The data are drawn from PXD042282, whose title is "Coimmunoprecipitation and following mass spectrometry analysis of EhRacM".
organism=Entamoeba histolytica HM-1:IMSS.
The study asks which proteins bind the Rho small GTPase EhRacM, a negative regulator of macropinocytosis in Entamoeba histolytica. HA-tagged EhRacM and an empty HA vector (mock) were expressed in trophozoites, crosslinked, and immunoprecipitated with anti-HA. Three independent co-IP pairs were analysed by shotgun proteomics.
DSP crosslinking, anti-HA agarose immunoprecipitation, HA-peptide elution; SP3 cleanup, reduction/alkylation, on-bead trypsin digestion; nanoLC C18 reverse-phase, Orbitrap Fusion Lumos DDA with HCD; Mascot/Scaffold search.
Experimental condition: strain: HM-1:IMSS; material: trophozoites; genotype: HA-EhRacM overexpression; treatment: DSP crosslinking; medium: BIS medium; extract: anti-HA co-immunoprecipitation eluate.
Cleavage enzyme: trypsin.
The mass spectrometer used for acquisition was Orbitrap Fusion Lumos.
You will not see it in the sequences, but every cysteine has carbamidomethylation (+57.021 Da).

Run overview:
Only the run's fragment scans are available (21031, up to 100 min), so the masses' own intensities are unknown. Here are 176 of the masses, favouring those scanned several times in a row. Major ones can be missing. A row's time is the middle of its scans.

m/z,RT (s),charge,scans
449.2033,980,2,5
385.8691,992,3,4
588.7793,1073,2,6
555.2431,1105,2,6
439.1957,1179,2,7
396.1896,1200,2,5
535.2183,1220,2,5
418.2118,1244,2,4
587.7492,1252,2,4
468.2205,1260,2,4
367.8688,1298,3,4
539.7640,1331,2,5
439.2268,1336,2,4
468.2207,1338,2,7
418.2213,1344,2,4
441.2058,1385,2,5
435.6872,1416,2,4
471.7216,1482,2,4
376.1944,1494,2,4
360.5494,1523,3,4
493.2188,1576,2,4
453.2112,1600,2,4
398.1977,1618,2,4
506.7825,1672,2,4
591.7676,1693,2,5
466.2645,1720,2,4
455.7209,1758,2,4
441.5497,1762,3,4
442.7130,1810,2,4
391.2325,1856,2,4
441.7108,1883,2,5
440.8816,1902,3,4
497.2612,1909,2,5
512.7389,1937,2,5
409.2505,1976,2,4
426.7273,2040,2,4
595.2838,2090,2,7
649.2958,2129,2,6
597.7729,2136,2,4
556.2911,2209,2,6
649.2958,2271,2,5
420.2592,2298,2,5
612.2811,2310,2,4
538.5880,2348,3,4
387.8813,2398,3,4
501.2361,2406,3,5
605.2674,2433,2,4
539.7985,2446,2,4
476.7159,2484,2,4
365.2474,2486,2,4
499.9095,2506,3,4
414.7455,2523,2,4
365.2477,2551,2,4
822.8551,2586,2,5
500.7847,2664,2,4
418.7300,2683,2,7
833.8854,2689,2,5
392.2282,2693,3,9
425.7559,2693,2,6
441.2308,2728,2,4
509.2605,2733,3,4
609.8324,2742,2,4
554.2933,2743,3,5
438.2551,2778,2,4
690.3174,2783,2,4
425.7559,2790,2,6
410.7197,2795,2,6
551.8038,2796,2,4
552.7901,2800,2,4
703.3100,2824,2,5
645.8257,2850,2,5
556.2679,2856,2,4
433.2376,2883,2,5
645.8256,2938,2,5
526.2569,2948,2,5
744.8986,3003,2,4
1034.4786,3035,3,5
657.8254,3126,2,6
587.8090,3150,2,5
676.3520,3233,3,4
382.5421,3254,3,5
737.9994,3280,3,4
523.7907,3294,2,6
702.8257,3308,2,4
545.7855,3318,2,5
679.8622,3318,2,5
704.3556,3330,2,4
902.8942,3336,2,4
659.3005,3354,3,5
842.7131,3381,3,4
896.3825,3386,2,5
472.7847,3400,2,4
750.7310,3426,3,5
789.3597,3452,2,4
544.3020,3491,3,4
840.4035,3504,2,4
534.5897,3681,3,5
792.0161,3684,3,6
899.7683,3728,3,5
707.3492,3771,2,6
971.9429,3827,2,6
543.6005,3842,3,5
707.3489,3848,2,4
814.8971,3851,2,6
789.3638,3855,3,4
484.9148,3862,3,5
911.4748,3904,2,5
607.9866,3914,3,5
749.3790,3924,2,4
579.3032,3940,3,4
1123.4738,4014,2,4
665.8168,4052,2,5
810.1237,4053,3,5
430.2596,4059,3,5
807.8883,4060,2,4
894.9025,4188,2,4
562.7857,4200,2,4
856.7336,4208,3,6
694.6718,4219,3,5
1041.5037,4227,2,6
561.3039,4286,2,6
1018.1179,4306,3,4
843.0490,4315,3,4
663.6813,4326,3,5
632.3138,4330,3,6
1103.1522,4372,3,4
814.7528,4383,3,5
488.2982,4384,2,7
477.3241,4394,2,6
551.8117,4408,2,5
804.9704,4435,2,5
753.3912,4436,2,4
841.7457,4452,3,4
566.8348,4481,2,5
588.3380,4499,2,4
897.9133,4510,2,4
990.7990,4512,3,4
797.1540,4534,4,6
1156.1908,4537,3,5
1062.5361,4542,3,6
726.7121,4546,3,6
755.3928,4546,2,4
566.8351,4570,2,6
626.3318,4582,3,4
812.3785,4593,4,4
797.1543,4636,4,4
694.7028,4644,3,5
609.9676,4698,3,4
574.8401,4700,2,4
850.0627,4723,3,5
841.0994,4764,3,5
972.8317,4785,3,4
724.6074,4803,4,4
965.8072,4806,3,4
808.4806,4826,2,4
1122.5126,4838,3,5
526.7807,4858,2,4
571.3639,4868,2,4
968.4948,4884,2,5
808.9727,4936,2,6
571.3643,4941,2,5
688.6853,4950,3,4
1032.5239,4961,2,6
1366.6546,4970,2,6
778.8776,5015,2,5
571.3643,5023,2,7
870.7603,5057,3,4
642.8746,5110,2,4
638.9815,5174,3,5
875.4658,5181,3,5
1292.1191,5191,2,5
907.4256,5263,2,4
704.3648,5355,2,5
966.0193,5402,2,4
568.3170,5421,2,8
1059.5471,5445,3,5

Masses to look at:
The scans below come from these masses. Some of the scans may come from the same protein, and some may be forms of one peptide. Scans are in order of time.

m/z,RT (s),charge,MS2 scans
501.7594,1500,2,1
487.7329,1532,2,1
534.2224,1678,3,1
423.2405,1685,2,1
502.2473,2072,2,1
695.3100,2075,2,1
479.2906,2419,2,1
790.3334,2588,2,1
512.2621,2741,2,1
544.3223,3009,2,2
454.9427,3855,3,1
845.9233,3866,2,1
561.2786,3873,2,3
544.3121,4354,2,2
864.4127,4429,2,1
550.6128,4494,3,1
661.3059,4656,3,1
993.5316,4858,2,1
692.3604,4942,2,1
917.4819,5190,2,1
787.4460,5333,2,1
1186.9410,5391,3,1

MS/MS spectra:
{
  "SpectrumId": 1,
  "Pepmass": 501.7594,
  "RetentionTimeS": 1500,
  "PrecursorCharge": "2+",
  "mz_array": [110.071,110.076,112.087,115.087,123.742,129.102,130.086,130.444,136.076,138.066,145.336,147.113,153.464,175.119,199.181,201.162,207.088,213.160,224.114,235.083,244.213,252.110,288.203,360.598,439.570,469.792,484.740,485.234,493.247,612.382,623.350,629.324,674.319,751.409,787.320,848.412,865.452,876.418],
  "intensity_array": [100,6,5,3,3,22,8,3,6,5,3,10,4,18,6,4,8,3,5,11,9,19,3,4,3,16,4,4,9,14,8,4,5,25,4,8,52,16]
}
Candidates:
- HNQYTAIR (0.99)
Source protein: Saposin B-type domain-containing protein (EHI_096370, C4LWF0)
What each peak is:
- imm(H), 110.071
- y7, 865.452
- y6, 751.409
- b2, 252.110
- y1, 175.119
- b2-NH3, 235.083
- prec-NH3++, 493.247
- y5, 623.350
- imm(Y), 136.076
- a2, 224.114
- imm(R-NH3), 112.087
- y2, 288.203

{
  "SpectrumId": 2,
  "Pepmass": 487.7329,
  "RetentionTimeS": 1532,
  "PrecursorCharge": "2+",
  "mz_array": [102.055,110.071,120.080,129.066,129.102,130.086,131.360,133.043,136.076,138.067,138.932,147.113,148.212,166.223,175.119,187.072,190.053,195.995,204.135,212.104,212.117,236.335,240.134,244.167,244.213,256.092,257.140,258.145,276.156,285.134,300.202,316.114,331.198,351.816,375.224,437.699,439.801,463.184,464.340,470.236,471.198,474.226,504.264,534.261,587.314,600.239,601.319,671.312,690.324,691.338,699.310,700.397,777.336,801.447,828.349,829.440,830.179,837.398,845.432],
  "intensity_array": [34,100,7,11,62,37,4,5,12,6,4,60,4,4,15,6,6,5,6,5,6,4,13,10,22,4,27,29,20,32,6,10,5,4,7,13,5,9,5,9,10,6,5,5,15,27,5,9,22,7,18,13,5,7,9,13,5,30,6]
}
Candidates:
- HFGEEVEK (0.99)
Source protein: Ubiquitin carboxyl-terminal hydrolase, putative (EHI_200820, C4M3Y7)
What each peak is:
- imm(H), 110.071
- y1-H2O, 129.102
- y1, 147.113
- y1-NH3, 130.086
- imm(E), 102.055
- b2, 285.134
- y7, 837.398
- y2-H2O, 258.145
- b5, 600.239
- a2, 257.140
- y6, 690.324
- y2, 276.156
- b6, 699.310
- int. GEE, 316.114
- b4, 471.198
- a6, 671.312
- b7, 828.349
- int. FGEE, 463.184
- imm(F), 120.080
- y3, 375.224
- int. GE, 187.072
- y4, 504.264

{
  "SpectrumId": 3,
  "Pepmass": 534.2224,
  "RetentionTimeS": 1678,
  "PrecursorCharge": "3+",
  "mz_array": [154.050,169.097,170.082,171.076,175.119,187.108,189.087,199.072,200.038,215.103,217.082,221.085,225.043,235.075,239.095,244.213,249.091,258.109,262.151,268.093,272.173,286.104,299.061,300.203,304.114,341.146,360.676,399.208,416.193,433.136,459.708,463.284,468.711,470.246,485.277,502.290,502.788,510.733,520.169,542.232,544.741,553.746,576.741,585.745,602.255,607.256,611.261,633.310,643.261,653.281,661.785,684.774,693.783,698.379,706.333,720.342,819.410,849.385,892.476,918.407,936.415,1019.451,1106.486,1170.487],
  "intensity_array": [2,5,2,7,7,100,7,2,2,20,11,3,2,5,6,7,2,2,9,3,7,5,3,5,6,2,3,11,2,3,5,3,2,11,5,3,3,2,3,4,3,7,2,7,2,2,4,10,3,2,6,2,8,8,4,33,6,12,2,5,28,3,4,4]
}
Candidates:
- DVTDSM(ox)SESYAHSR (0.99)
Source protein: Rab family GTPase (EHI_079890, A0A8U0WP86)
What each peak is:
- a2, 187.108
- y6, 720.342
- y8, 936.415
- b2, 215.103
- y7, 849.385
- y4, 470.246
- int. TD, 217.082
- y3, 399.208
- y5, 633.310
- y2, 262.151
- y12++, 693.783
- y10-CH4SO++, 553.746
- y1, 175.119
- int. TD-CO, 189.087
- y10++, 585.745
- int. TDS, 304.114
- y12-CH4SO++, 661.785
- y8-H2O, 918.407
- int. TDS-H2O, 286.104
- int. SM(ox), 235.075
- y8-H2O++, 459.708
- y11-CH4SO++, 611.261
- y10-CH4SO, 1106.486
- y9++, 542.232
- y10, 1170.487
- y9-CH4SO, 1019.451
- y6++, 360.676
- y11++, 643.261
- y7-H2O++, 416.193
- y10-H2O++, 576.741
- int. TD-H2O, 199.072
- y12-H2O++, 684.774
- y8++, 468.711

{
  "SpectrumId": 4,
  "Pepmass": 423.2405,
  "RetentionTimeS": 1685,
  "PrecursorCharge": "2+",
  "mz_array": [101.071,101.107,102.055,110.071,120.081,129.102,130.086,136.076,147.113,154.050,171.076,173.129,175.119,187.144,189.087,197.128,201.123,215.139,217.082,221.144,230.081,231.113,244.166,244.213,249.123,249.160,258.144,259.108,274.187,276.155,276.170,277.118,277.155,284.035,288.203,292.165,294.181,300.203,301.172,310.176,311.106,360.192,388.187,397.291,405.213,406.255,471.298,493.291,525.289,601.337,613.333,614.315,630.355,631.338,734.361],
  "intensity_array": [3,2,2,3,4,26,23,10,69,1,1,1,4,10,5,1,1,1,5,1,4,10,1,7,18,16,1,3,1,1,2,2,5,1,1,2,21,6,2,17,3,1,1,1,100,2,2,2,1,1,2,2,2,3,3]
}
Candidates: unknown

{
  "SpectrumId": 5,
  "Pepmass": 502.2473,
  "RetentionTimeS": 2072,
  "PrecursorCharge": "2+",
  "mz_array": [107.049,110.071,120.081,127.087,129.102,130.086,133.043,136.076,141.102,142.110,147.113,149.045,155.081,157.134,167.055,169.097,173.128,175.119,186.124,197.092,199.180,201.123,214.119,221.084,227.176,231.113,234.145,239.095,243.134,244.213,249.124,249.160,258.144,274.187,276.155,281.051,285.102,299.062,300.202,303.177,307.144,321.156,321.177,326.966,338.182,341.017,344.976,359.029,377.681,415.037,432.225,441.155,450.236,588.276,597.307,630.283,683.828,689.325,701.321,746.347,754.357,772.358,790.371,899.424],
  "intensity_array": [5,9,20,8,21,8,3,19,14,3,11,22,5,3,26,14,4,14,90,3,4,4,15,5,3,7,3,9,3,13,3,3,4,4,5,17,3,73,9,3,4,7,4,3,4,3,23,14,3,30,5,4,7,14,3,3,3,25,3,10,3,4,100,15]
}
Candidates:
- NVTTSYYR (0.99)
Source protein: Rab family GTPase (EHI_079890, A0A8U0WP86)
What each peak is:
- y6, 790.371
- a2, 186.124
- y5, 689.325
- imm(Y), 136.076
- b2, 214.119
- y4, 588.276
- y1, 175.119
- y2-NH3, 321.156
- y6-H2O, 772.358
- y2, 338.182
- b2-NH3, 197.092

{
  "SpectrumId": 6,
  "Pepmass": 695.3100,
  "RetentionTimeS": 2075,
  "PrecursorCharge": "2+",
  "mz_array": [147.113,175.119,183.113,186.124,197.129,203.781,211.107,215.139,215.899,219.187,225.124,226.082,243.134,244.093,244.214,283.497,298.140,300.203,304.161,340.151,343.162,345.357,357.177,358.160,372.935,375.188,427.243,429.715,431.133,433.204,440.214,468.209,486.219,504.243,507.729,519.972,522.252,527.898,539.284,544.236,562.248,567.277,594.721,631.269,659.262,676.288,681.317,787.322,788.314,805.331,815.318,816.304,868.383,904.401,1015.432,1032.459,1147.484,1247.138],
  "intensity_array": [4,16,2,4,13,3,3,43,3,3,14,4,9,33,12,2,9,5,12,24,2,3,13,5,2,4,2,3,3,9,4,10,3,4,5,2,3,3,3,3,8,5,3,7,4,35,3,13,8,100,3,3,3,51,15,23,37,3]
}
Candidates:
- ELDQVENEEER (0.99)
Source protein: Saposin B-type domain-containing protein (EHI_096370, C4LWF0)
What each peak is:
- y6, 805.331
- y7, 904.401
- a2, 215.139
- y9, 1147.484
- y5, 676.288
- int. DQ, 244.093
- b3-H2O, 340.151
- y8, 1032.459
- y1, 175.119
- y8-NH3, 1015.432
- b2-H2O, 225.124
- y6-H2O, 787.322
- int. LDQ, 357.177
- y2, 304.161
- b4-H2O, 468.209
- b2, 243.134
- y3, 433.204
- y4, 562.248
- y8-H2O++, 507.729
- b3, 358.160
- b5-H2O, 567.277
- y5-NH3, 659.262
- b4, 486.219
- y4-H2O, 544.236
- int. DQV, 343.162

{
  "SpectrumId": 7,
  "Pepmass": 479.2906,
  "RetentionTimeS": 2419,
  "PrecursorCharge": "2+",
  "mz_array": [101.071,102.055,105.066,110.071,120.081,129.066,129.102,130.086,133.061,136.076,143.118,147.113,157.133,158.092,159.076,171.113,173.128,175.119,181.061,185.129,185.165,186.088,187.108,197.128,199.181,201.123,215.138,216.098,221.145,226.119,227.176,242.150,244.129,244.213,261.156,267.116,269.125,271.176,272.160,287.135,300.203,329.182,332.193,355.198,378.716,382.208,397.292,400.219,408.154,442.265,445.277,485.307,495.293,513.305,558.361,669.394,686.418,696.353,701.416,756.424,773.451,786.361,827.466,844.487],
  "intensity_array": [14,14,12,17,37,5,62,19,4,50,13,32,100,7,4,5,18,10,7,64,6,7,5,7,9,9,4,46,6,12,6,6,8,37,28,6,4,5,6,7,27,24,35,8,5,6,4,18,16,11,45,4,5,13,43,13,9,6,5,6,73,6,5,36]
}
Candidates:
- LASQILANK (0.99)
Source protein: Rab family GTPase (EHI_079890, A0A8U0WP86)
What each peak is:
- a2, 157.133
- y7, 773.451
- b2, 185.129
- y1-H2O, 129.102
- int. SQ, 216.098
- y4, 445.277
- y5, 558.361
- y8, 844.487
- y3, 332.193
- y1, 147.113
- y2, 261.156
- int. SQI, 329.182
- y1-NH3, 130.086
- b4, 400.219
- imm(Q), 101.071
- b5, 513.305
- y6-NH3, 669.394
- int. SQIL, 442.265
- int. IL-CO, 199.181
- y6, 686.418
- y2-NH3, 244.129
- int. ASQ, 287.135
- int. AN-CO, 158.092
- int. AN, 186.088
- y7-NH3, 756.424
- int. IL, 227.176
- b3, 272.160
- int. QI, 242.150
- b4-H2O, 382.208
- y7-NH3++, 378.716
- b5-H2O, 495.293
- y8-NH3, 827.466
- int. AS, 159.076
- int. ASQ-H2O, 269.125
- a5, 485.307

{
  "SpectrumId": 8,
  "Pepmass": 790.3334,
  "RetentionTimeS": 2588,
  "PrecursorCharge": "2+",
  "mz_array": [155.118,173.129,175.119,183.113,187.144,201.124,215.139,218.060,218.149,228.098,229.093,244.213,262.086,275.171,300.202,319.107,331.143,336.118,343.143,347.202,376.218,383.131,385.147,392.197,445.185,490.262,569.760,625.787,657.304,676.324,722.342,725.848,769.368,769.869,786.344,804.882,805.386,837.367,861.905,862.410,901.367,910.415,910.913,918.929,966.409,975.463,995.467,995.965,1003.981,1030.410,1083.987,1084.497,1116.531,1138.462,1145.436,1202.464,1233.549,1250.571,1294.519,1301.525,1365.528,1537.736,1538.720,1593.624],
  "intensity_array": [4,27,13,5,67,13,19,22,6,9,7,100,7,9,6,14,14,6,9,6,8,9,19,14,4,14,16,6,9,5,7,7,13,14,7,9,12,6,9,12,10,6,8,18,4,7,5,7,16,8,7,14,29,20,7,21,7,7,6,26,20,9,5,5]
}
Candidates:
- TIYGDEDEYM(ox)ATR (0.99)
Source protein: Protein kinase, putative (EHI_152540, C4LSU1)
What each peak is:
- a2, 187.144
- y11-CH4SO, 1301.525
- y10, 1202.464
- y10-CH4SO, 1138.462
- y11, 1365.528
- b2, 215.139
- y1, 175.119
- y7, 901.367
- y5, 657.304
- y8, 1030.410
- y6, 786.344
- y6-CH4SO, 722.342
- y9, 1145.436
- int. YGD, 336.118
- y3, 347.202
- y8-CH4SO, 966.409

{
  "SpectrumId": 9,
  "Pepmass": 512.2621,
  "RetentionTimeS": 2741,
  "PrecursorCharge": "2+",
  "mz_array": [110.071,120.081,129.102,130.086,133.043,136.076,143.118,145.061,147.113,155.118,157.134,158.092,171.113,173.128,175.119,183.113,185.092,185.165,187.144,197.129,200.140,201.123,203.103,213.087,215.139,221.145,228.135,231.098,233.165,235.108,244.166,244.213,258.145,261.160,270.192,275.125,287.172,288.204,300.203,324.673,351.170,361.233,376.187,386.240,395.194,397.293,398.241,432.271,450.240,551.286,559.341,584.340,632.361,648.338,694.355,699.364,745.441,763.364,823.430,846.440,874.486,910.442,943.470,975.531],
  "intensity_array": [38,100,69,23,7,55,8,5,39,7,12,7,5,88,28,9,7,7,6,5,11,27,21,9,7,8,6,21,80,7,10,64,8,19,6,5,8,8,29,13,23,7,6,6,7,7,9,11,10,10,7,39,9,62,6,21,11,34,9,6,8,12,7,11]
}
Candidates:
- LFDPTVM(ox)GK (0.99)
Source protein: Ubiquitin carboxyl-terminal hydrolase, putative (EHI_200820, C4M3Y7)
What each peak is:
- imm(F), 120.081
- a2, 233.165
- y1-H2O, 129.102
- y6, 648.338
- y6-CH4SO, 584.340
- y1, 147.113
- y7, 763.364
- y3, 351.170
- y1-NH3, 130.086
- y7-CH4SO, 699.364
- b2, 261.160
- y6++, 324.673
- y8, 910.442
- y5, 551.286
- y4, 450.240
- y3-CH4SO, 287.172
- b3, 376.187
- y8-CH4SO, 846.440
- y4-CH4SO, 386.240

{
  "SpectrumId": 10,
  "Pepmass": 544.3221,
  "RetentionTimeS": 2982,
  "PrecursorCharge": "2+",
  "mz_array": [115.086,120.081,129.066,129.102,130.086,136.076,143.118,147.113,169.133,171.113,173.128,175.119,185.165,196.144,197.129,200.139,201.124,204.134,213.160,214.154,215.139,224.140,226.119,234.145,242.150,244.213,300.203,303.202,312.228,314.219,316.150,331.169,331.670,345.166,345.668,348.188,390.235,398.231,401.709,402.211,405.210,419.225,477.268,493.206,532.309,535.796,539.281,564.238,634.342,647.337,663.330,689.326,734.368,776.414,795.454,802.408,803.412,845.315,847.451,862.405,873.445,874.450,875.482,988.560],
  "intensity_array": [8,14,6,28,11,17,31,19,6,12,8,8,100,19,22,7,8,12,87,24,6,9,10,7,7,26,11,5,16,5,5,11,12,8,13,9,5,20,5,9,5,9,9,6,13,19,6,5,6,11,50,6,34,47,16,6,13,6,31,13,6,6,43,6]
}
Candidates:
- VLVIGESSVGK (0.99)
Source protein: Rab family GTPase (EHI_079890, A0A8U0WP86)
What each peak is:
- a2, 185.165
- b2, 213.160
- y7, 663.330
- y8, 776.414
- y9, 875.482
- int. IG-CO, 143.118
- y1-H2O, 129.102
- y1, 147.113
- b3, 312.228
- y2, 204.134
- int. IG, 171.113
- y1-NH3, 130.086
- y5, 477.268
- y10, 988.560
- y3, 303.202
- y4, 390.235
Looks chimeric with: QILSDLANSK (2+), giving y2 234.145, b2 242.150, y3 348.188, y4 419.225, y5 532.309, y6 647.337, y7 734.368, y8 847.451

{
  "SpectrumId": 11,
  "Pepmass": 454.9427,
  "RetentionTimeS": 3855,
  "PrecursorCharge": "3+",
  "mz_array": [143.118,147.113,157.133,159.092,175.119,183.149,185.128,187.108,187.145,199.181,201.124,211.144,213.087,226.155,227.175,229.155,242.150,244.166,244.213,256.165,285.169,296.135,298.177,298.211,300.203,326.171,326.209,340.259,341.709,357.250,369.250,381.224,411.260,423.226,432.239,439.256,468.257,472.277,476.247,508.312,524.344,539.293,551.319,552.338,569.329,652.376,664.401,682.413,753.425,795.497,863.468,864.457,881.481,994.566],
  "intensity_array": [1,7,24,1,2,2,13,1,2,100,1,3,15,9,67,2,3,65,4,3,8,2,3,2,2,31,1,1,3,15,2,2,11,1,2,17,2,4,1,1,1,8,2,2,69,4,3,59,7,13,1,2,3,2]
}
Candidates:
- ALALLQTIASHPK (0.99)
Source protein: Cell differentiation protein rcd1 (EHI_093570, C4LYF8)
What each peak is:
- y2, 244.166
- a2, 157.133
- b2, 185.128
- y2-H2O, 226.155
- y5, 539.293
- y7, 753.425
- y1, 147.113
- y6, 652.376
- y8, 881.481
- b3, 256.165
- int. LAL, 298.211
- int. ASH, 296.135
- y4, 468.257
- y8-NH3, 864.457
- b4, 369.250
- y9, 994.566
- b11-H2O++, 551.319
- y8-H2O++, 432.239
- y3, 381.224
- y8-H2O, 863.468
Looks chimeric with: IIIPDIPK (2+), giving b2 227.175, b3 340.259, y3 357.250, y4 472.277, b5 552.338, y5 569.329, y6 682.413, y7 795.497

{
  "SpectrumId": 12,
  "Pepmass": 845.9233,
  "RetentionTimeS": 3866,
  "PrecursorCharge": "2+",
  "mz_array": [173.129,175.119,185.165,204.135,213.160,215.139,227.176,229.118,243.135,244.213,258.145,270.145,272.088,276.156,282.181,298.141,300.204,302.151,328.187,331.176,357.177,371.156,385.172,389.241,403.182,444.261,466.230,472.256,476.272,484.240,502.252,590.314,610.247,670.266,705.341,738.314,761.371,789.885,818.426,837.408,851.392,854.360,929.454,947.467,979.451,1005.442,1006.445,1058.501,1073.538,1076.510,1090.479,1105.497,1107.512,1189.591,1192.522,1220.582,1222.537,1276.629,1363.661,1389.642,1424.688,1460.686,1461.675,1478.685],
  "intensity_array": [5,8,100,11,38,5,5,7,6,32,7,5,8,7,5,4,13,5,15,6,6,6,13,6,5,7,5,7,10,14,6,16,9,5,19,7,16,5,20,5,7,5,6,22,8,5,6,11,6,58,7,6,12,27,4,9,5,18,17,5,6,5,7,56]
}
Candidates:
- VIDSSIEELDNSIEK (0.99)
Source protein: Saposin B-type domain-containing protein (EHI_096370, C4LWF0)
What each peak is:
- a2, 185.165
- y9, 1076.510
- y13, 1478.685
- b2, 213.160
- y10, 1189.591
- y8, 947.467
- y7, 818.426
- y6, 705.341
- y11, 1276.629
- y12, 1363.661
- y5, 590.314
- b3, 328.187
- b5-H2O, 484.240
- y9-H2O, 1058.501
- y4, 476.272
- int. ID, 229.118
- y2, 276.156
- y2-H2O, 258.145
- y8-H2O, 929.454
- int. IE, 243.135
- b5, 502.252
- y3, 389.241
- int. IDSS, 403.182
- y13-H2O, 1460.686
- prec-NH3++, 837.408
- int. IE-CO, 215.139

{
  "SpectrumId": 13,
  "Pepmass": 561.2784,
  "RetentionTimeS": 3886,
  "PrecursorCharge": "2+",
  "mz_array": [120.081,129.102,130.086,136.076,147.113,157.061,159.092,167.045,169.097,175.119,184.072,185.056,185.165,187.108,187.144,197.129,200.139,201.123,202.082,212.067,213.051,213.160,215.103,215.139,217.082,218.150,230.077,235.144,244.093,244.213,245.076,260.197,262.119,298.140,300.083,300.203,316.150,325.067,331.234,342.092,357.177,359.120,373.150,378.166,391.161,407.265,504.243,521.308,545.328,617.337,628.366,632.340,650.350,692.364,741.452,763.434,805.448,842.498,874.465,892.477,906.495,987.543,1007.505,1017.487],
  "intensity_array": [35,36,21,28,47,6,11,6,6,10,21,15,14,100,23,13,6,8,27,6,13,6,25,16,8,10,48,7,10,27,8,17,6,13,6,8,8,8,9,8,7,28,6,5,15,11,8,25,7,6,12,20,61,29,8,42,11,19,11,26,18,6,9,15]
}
Candidates:
- NEIIDDM(ox)KK (0.35)
Source protein: BAR/SH3 domain containing protein (EHI_010600, C4LYU7), if the peptide is right
What each peak is:
- y1, 147.113
- y1-H2O, 129.102
- y1-NH3, 130.086
- b2, 244.093
- y8, 1007.505
- b3, 357.177

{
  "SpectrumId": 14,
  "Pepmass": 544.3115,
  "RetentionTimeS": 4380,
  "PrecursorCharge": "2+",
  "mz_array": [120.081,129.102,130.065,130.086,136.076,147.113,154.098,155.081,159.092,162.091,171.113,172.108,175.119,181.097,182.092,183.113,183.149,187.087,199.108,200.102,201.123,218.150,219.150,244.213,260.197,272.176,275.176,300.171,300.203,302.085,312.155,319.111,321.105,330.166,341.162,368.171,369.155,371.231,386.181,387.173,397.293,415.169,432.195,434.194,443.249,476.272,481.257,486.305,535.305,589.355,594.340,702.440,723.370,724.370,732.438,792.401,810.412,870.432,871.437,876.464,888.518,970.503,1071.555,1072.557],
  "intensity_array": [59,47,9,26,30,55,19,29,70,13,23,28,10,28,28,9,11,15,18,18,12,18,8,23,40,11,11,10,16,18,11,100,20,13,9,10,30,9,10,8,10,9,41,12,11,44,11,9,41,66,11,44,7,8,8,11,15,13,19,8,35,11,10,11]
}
Candidates:
- QAWLLSELK (0.99)
Source protein: Saposin B-type domain-containing protein (EHI_096370, C4LWF0)
What each peak is:
- imm(W), 159.092
- y5, 589.355
- y1, 147.113
- y1-H2O, 129.102
- y6, 702.440
- y4, 476.272
- prec-H2O++, 535.305
- y2, 260.197
- y7, 888.518
- b3-NH3, 369.155
- a2, 172.108
- b2-H2O, 182.092
- y1-NH3, 130.086
- b2, 200.102
- b7-H2O, 810.412
- int. LSE, 330.166
- int. LS, 201.123
- b5-H2O, 594.340
- int. WL-CO, 272.176
- int. LSE-H2O, 312.155
- b4-H2O, 481.257
- int. LLSE, 443.249
- int. WL, 300.171
- b3, 386.181
- b3-H2O, 368.171
- int. LS-H2O, 183.113
- y3-H2O, 371.231

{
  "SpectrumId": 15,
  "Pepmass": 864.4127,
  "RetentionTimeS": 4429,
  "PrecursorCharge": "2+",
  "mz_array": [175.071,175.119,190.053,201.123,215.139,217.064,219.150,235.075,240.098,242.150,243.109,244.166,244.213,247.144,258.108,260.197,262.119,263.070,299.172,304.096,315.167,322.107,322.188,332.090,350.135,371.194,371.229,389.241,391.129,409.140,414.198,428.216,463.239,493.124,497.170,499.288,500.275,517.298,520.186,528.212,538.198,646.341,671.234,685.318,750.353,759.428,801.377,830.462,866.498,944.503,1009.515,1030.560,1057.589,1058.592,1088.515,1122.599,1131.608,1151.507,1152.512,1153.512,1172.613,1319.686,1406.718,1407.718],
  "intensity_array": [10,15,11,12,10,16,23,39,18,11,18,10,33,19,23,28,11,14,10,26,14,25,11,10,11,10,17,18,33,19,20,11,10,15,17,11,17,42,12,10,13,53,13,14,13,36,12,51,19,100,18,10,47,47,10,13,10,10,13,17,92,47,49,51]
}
Candidates:
- SSM(ox)SFDINALEQEIK (0.99)
Source protein: Ubiquitin carboxyl-terminal hydrolase, putative (EHI_200820, C4M3Y7)
What each peak is:
- y8, 944.503
- y10, 1172.613
- y5, 646.341
- y12 isotope, 1407.718
- y7, 830.462
- y12, 1406.718
- y9 isotope, 1058.592
- y9, 1057.589
- y11, 1319.686
- y4, 517.298
- int. SM(ox), 235.075
- y6, 759.428
- b4-H2O, 391.129
- y2, 260.197
- b3-H2O, 304.096
- b3, 322.107
- b3-CH4SO, 258.108
- int. DINA, 414.198
- b4, 409.140
- y3, 389.241
- y4-NH3, 500.275
- int. M(ox)SFD, 497.170
- y3-H2O, 371.229
- int. SM(ox)-H2O, 217.064
- b6, 671.234
- b5-H2O, 538.198
- int. SFD, 350.135
- int. NALE, 428.216
- y4-H2O, 499.288
- int. INA, 299.172
- b2, 175.071
- int. LEQ, 371.194

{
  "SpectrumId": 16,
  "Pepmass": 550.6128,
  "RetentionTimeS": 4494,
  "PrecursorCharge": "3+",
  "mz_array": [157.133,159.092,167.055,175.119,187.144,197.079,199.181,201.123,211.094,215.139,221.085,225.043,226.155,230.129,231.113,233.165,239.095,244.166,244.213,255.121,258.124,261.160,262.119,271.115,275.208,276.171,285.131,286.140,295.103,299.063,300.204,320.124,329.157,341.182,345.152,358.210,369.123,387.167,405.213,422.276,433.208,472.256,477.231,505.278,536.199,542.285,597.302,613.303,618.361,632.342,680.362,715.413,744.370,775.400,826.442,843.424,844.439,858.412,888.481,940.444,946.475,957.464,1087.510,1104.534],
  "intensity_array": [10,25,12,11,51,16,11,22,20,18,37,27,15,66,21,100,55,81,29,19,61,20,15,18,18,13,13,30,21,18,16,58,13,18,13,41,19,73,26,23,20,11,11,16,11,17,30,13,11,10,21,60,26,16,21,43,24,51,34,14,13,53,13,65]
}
Candidates:
- LFGDIFNYEEFKK (0.99)
Source protein: Ubiquitin carboxyl-terminal hydrolase, putative (EHI_200820, C4M3Y7)
What each peak is:
- a2, 233.165
- y8, 1104.534
- int. FGD, 320.124
- y7, 957.464
- y6, 843.424
- int. GDI, 286.140
- a4, 405.213
- y3, 422.276
- y5, 680.362
- b4, 433.208
- b2, 261.160
- y2, 275.208
- y7-NH3, 940.444
- y8-NH3, 1087.510
- int. NYEE, 536.199

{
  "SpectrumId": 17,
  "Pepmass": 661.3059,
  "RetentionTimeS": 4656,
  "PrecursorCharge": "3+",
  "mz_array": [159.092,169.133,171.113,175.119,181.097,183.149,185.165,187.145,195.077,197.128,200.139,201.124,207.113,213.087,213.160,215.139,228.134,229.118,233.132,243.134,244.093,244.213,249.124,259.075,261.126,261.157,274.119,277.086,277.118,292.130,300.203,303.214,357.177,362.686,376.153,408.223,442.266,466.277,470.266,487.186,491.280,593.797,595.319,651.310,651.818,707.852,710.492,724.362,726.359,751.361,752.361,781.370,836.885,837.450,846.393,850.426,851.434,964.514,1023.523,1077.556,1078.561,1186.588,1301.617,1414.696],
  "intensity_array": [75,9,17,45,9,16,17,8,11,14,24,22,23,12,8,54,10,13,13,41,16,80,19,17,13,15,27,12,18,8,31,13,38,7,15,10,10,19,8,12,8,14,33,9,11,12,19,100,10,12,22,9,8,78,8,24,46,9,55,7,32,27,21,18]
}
Candidates:
- GSFEM(ox)LDYWIEEYKR (0.99)
Source protein: Rab family GTPase (EHI_079890, A0A8U0WP86)
What each peak is:
- y5, 724.362
- y6, 837.450
- imm(W), 159.092
- y7, 1023.523
- y1, 175.119
- y4, 595.319
- b3-H2O, 274.119
- y8, 1186.588
- int. LD-CO, 201.124
- y9, 1301.617
- int. FE-CO, 249.124
- y3, 466.277
- int. FE, 277.118
- y10, 1414.696
- int. EM(ox)-H2O, 259.075
- int. M(ox)LD, 376.153
- y8++, 593.797
- int. M(ox)L, 261.126
- int. LD, 229.118
- int. M(ox)L-CO, 233.132
- y2, 303.214
- int. EM(ox), 277.086
- y10++, 707.852
- y9++ isotope, 651.818
- y9++, 651.310
- y11++, 781.370
- b3, 292.130
- y12-H2O++, 836.885
- y5++, 362.686
Looks chimeric with: LENIVDDLFNK (2+), giving b2 243.134, y2 261.157, b3 357.177, y3 408.223, y6 751.361, y7 850.426, y9 1077.556

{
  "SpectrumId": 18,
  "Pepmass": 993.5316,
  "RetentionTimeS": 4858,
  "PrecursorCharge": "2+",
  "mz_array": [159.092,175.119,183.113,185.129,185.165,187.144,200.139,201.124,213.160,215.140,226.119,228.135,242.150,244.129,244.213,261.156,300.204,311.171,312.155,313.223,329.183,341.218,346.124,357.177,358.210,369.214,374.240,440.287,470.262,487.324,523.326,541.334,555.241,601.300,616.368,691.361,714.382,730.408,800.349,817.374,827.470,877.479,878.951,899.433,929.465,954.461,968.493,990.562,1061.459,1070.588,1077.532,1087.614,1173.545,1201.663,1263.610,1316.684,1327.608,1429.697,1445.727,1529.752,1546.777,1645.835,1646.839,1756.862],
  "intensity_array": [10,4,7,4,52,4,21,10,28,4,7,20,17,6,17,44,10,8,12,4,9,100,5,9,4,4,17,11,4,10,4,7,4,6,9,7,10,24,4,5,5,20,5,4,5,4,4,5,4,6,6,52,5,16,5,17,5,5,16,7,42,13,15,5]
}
Candidates:
- VIQVTEDNPLFNELINK (0.99)
Source protein: Ubiquitin carboxyl-terminal hydrolase, putative (EHI_200820, C4M3Y7)
What each peak is:
- b3, 341.218
- a2, 185.165
- y9, 1087.614
- y2, 261.156
- y13, 1546.777
- b2, 213.160
- y6, 730.408
- int. QV-CO, 200.139
- y7, 877.479
- int. QV, 228.135
- int. IQ, 242.150
- y11, 1316.684
- y3, 374.240
- y12, 1445.727
- y10, 1201.663
- y14 isotope, 1646.839
- y14, 1645.835
- b4, 440.287
- int. VT, 201.124
- int. PLFNEL, 714.382
- y4, 487.324
- y5, 616.368
- int. NEL, 357.177
- int. QVT, 329.183
- int. QVT-H2O, 311.171
- int. VT-H2O, 183.113
- b5, 541.334
- y13-NH3, 1529.752
- int. PLFNE, 601.300
- y2-NH3, 244.129
- y9-NH3, 1070.588
- y15-NH3, 1756.862
- y8, 990.562
- int. TED, 346.124
- int. PLF, 358.210
- b5-H2O, 523.326
- int. NELI, 470.262
- a3, 313.223

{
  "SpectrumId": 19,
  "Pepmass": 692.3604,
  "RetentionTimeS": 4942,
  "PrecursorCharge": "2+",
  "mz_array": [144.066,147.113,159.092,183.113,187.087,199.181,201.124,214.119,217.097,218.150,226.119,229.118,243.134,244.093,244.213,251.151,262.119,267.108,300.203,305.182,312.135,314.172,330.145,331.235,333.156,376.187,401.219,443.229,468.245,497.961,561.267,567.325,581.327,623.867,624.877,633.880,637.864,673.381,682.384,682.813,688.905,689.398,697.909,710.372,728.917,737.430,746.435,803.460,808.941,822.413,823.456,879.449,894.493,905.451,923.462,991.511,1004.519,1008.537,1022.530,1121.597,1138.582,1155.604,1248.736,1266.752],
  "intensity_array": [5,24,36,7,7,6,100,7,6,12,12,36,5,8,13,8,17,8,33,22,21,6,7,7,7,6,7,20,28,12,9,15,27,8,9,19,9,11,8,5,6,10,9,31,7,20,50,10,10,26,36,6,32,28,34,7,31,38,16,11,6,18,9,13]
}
Candidates:
- DLFNALELYGTK (0.99)
Source protein: Ubiquitin carboxyl-terminal hydrolase, putative (EHI_200820, C4M3Y7)
What each peak is:
- a2, 201.124
- y9, 1008.537
- b2, 229.118
- y7, 823.456
- y8, 894.493
- y6, 710.372
- y4, 468.245
- y5, 581.327
- y1, 147.113
- y3, 305.182
- y10, 1155.604
- b5, 561.267
- y9-NH3, 991.511
- int. FNA, 333.156
- y10-NH3, 1138.582
- int. ALE, 314.172
- b3, 376.187

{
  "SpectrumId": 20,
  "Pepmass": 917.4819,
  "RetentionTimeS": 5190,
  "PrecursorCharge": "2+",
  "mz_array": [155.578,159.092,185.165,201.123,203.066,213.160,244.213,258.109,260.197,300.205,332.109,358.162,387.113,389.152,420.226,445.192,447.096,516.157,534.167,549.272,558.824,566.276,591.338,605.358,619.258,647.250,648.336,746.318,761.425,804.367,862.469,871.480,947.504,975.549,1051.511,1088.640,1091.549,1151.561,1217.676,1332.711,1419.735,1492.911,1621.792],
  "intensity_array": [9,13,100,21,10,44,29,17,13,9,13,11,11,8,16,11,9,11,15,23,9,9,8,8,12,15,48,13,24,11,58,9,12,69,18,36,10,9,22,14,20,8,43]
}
Candidates:
- LVSDSDEIITIVECLK (0.99)
Source protein: Ubiquitin carboxyl-terminal hydrolase, putative (EHI_200820, C4M3Y7)
What each peak is:
- a2, 185.165
- y8, 975.549
- y7, 862.469
- y5, 648.336
- b2, 213.160
- y14, 1621.792
- y9, 1088.640
- y6, 761.425
- y4, 549.272
- y10, 1217.676
- y12, 1419.735
- y3, 420.226
- y11, 1332.711
- b7, 746.318
- y2, 260.197
- int. SDE, 332.109
- int. DEI, 358.162
- int. SDEI, 445.192
- int. SD, 203.066

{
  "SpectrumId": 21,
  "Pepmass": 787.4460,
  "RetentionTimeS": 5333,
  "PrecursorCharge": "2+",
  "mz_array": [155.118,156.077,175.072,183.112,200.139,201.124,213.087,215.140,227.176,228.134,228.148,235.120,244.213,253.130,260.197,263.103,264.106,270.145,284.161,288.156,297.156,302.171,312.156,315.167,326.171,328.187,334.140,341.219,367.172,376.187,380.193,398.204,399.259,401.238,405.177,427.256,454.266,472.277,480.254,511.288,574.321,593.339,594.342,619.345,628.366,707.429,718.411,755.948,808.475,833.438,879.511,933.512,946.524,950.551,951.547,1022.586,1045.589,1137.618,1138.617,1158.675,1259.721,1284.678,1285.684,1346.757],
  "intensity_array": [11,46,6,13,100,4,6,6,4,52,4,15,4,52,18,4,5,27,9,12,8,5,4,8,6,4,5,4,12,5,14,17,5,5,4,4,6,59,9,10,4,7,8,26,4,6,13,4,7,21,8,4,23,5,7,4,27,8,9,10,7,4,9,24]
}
Candidates:
- NISTIVLDVFPDLK (0.99)
Source protein: Ubiquitin carboxyl-terminal hydrolase, putative (EHI_200820, C4M3Y7)
What each peak is:
- a2, 200.139
- y4, 472.277
- b2, 228.134
- y9, 1045.589
- y5, 619.345
- y12, 1346.757
- y8, 946.524
- y7, 833.438
- y2, 260.197
- b4-H2O, 398.204
- int. IS-H2O, 183.112
- y6, 718.411
- b5-H2O, 511.288
- y10, 1158.675
- int. IST-H2O, 284.161
- b3, 315.167
- b3-H2O, 297.156
- y11, 1259.721
- int. PD, 213.087
- int. TI, 215.140
- int. PDL, 326.171
- y4-H2O, 454.266
- int. IST, 302.171
- int. STIV, 401.238
- int. VLDV, 427.256
- int. VLD, 328.187
- int. IS, 201.124
- b6, 628.366

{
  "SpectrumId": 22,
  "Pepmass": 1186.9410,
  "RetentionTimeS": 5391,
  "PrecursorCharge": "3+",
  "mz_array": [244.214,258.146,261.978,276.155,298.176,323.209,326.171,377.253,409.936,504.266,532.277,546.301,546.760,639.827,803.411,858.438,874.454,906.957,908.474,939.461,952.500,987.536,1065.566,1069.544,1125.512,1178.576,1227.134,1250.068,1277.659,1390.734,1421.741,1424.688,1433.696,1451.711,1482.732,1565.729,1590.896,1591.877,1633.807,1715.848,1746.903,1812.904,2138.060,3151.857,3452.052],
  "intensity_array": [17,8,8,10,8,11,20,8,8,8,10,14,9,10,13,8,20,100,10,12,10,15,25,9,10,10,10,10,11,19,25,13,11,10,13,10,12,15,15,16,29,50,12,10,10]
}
Candidates:
- VEQPPKPSPSFNLPDLPPETCQLIADLADIEK (0.90)
Source protein: Cell differentiation protein rcd1 (EHI_093570, C4LYF8)
What each peak is:
- y16++, 906.957
- y16, 1812.904
- b16, 1746.903
- b13, 1421.741
- y8, 874.454
- int. LPD, 326.171
- y15, 1715.848
- b15, 1633.807
- y9, 987.536
- y7, 803.411
- y19, 2138.060
- int. PPK, 323.209
- y2, 276.155
- y19++, 1069.544
- y15++, 858.438
- y4, 504.266
- y2-H2O, 258.146

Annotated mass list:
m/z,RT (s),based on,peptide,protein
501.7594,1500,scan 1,HNQYTAIR,Saposin B-type domain-containing protein (C4LWF0)
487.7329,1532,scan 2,HFGEEVEK,"Ubiquitin carboxyl-terminal hydrolase, putative (C4M3Y7)"
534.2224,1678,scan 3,DVTDSM(ox)SESYAHSR,Rab family GTPase (A0A8U0WP86)
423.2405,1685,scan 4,unlabelled,-
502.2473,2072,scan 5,NVTTSYYR,Rab family GTPase (A0A8U0WP86)
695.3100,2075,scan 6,ELDQVENEEER,Saposin B-type domain-containing protein (C4LWF0)
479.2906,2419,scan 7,LASQILANK,Rab family GTPase (A0A8U0WP86)
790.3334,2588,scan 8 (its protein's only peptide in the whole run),TIYGDEDEYM(ox)ATR,"Protein kinase, putative (C4LSU1) (rests on one peptide)"
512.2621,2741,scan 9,LFDPTVM(ox)GK,"Ubiquitin carboxyl-terminal hydrolase, putative (C4M3Y7)"
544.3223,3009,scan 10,VLVIGESSVGK,Rab family GTPase (A0A8U0WP86)
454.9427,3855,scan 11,ALALLQTIASHPK,Cell differentiation protein rcd1 (C4LYF8)
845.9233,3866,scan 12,VIDSSIEELDNSIEK,Saposin B-type domain-containing protein (C4LWF0)
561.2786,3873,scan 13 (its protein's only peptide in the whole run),NEIIDDM(ox)KK (only a guess),"BAR/SH3 domain containing protein (C4LYU7), if the peptide is right (rests on one peptide)"
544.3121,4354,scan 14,QAWLLSELK,Saposin B-type domain-containing protein (C4LWF0)
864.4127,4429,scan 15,SSM(ox)SFDINALEQEIK,"Ubiquitin carboxyl-terminal hydrolase, putative (C4M3Y7)"
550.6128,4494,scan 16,LFGDIFNYEEFKK,"Ubiquitin carboxyl-terminal hydrolase, putative (C4M3Y7)"
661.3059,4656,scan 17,GSFEM(ox)LDYWIEEYKR,Rab family GTPase (A0A8U0WP86)
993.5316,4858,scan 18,VIQVTEDNPLFNELINK,"Ubiquitin carboxyl-terminal hydrolase, putative (C4M3Y7)"
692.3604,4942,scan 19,DLFNALELYGTK,"Ubiquitin carboxyl-terminal hydrolase, putative (C4M3Y7)"
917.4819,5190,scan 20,LVSDSDEIITIVECLK,"Ubiquitin carboxyl-terminal hydrolase, putative (C4M3Y7)"
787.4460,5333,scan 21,NISTIVLDVFPDLK,"Ubiquitin carboxyl-terminal hydrolase, putative (C4M3Y7)"
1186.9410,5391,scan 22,VEQPPKPSPSFNLPDLPPETCQLIADLADIEK,Cell differentiation protein rcd1 (C4LYF8)

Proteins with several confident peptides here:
- Scans 1, 6, 12 and 14: 4 peptides of Saposin B-type domain-containing protein (EHI_096370, C4LWF0). These scans cover residues 227-237, 649-657, 717-724 and 860-874 of its 980 residues.
- Scans 2, 9, 15, 16, 18, 19, 20 and 21: 8 peptides of Ubiquitin carboxyl-terminal hydrolase, putative (EHI_200820, C4M3Y7). These scans cover residues 149-161, 464-480, 937-952, 954-961, 1195-1206, 1696-1704, 1862-1875 and 2122-2136 of its 2181 residues.
- Scans 3, 5, 7, 10 and 17: 5 peptides of Rab family GTPase (EHI_079890, A0A8U0WP86). These scans cover residues 10-20, 71-78, 93-107, 127-140 and 162-170 of its 195 residues.
- Scans 11 and 22: 2 peptides of Cell differentiation protein rcd1 (EHI_093570, C4LYF8). These scans cover residues 41-72 and 137-149 of its 338 residues.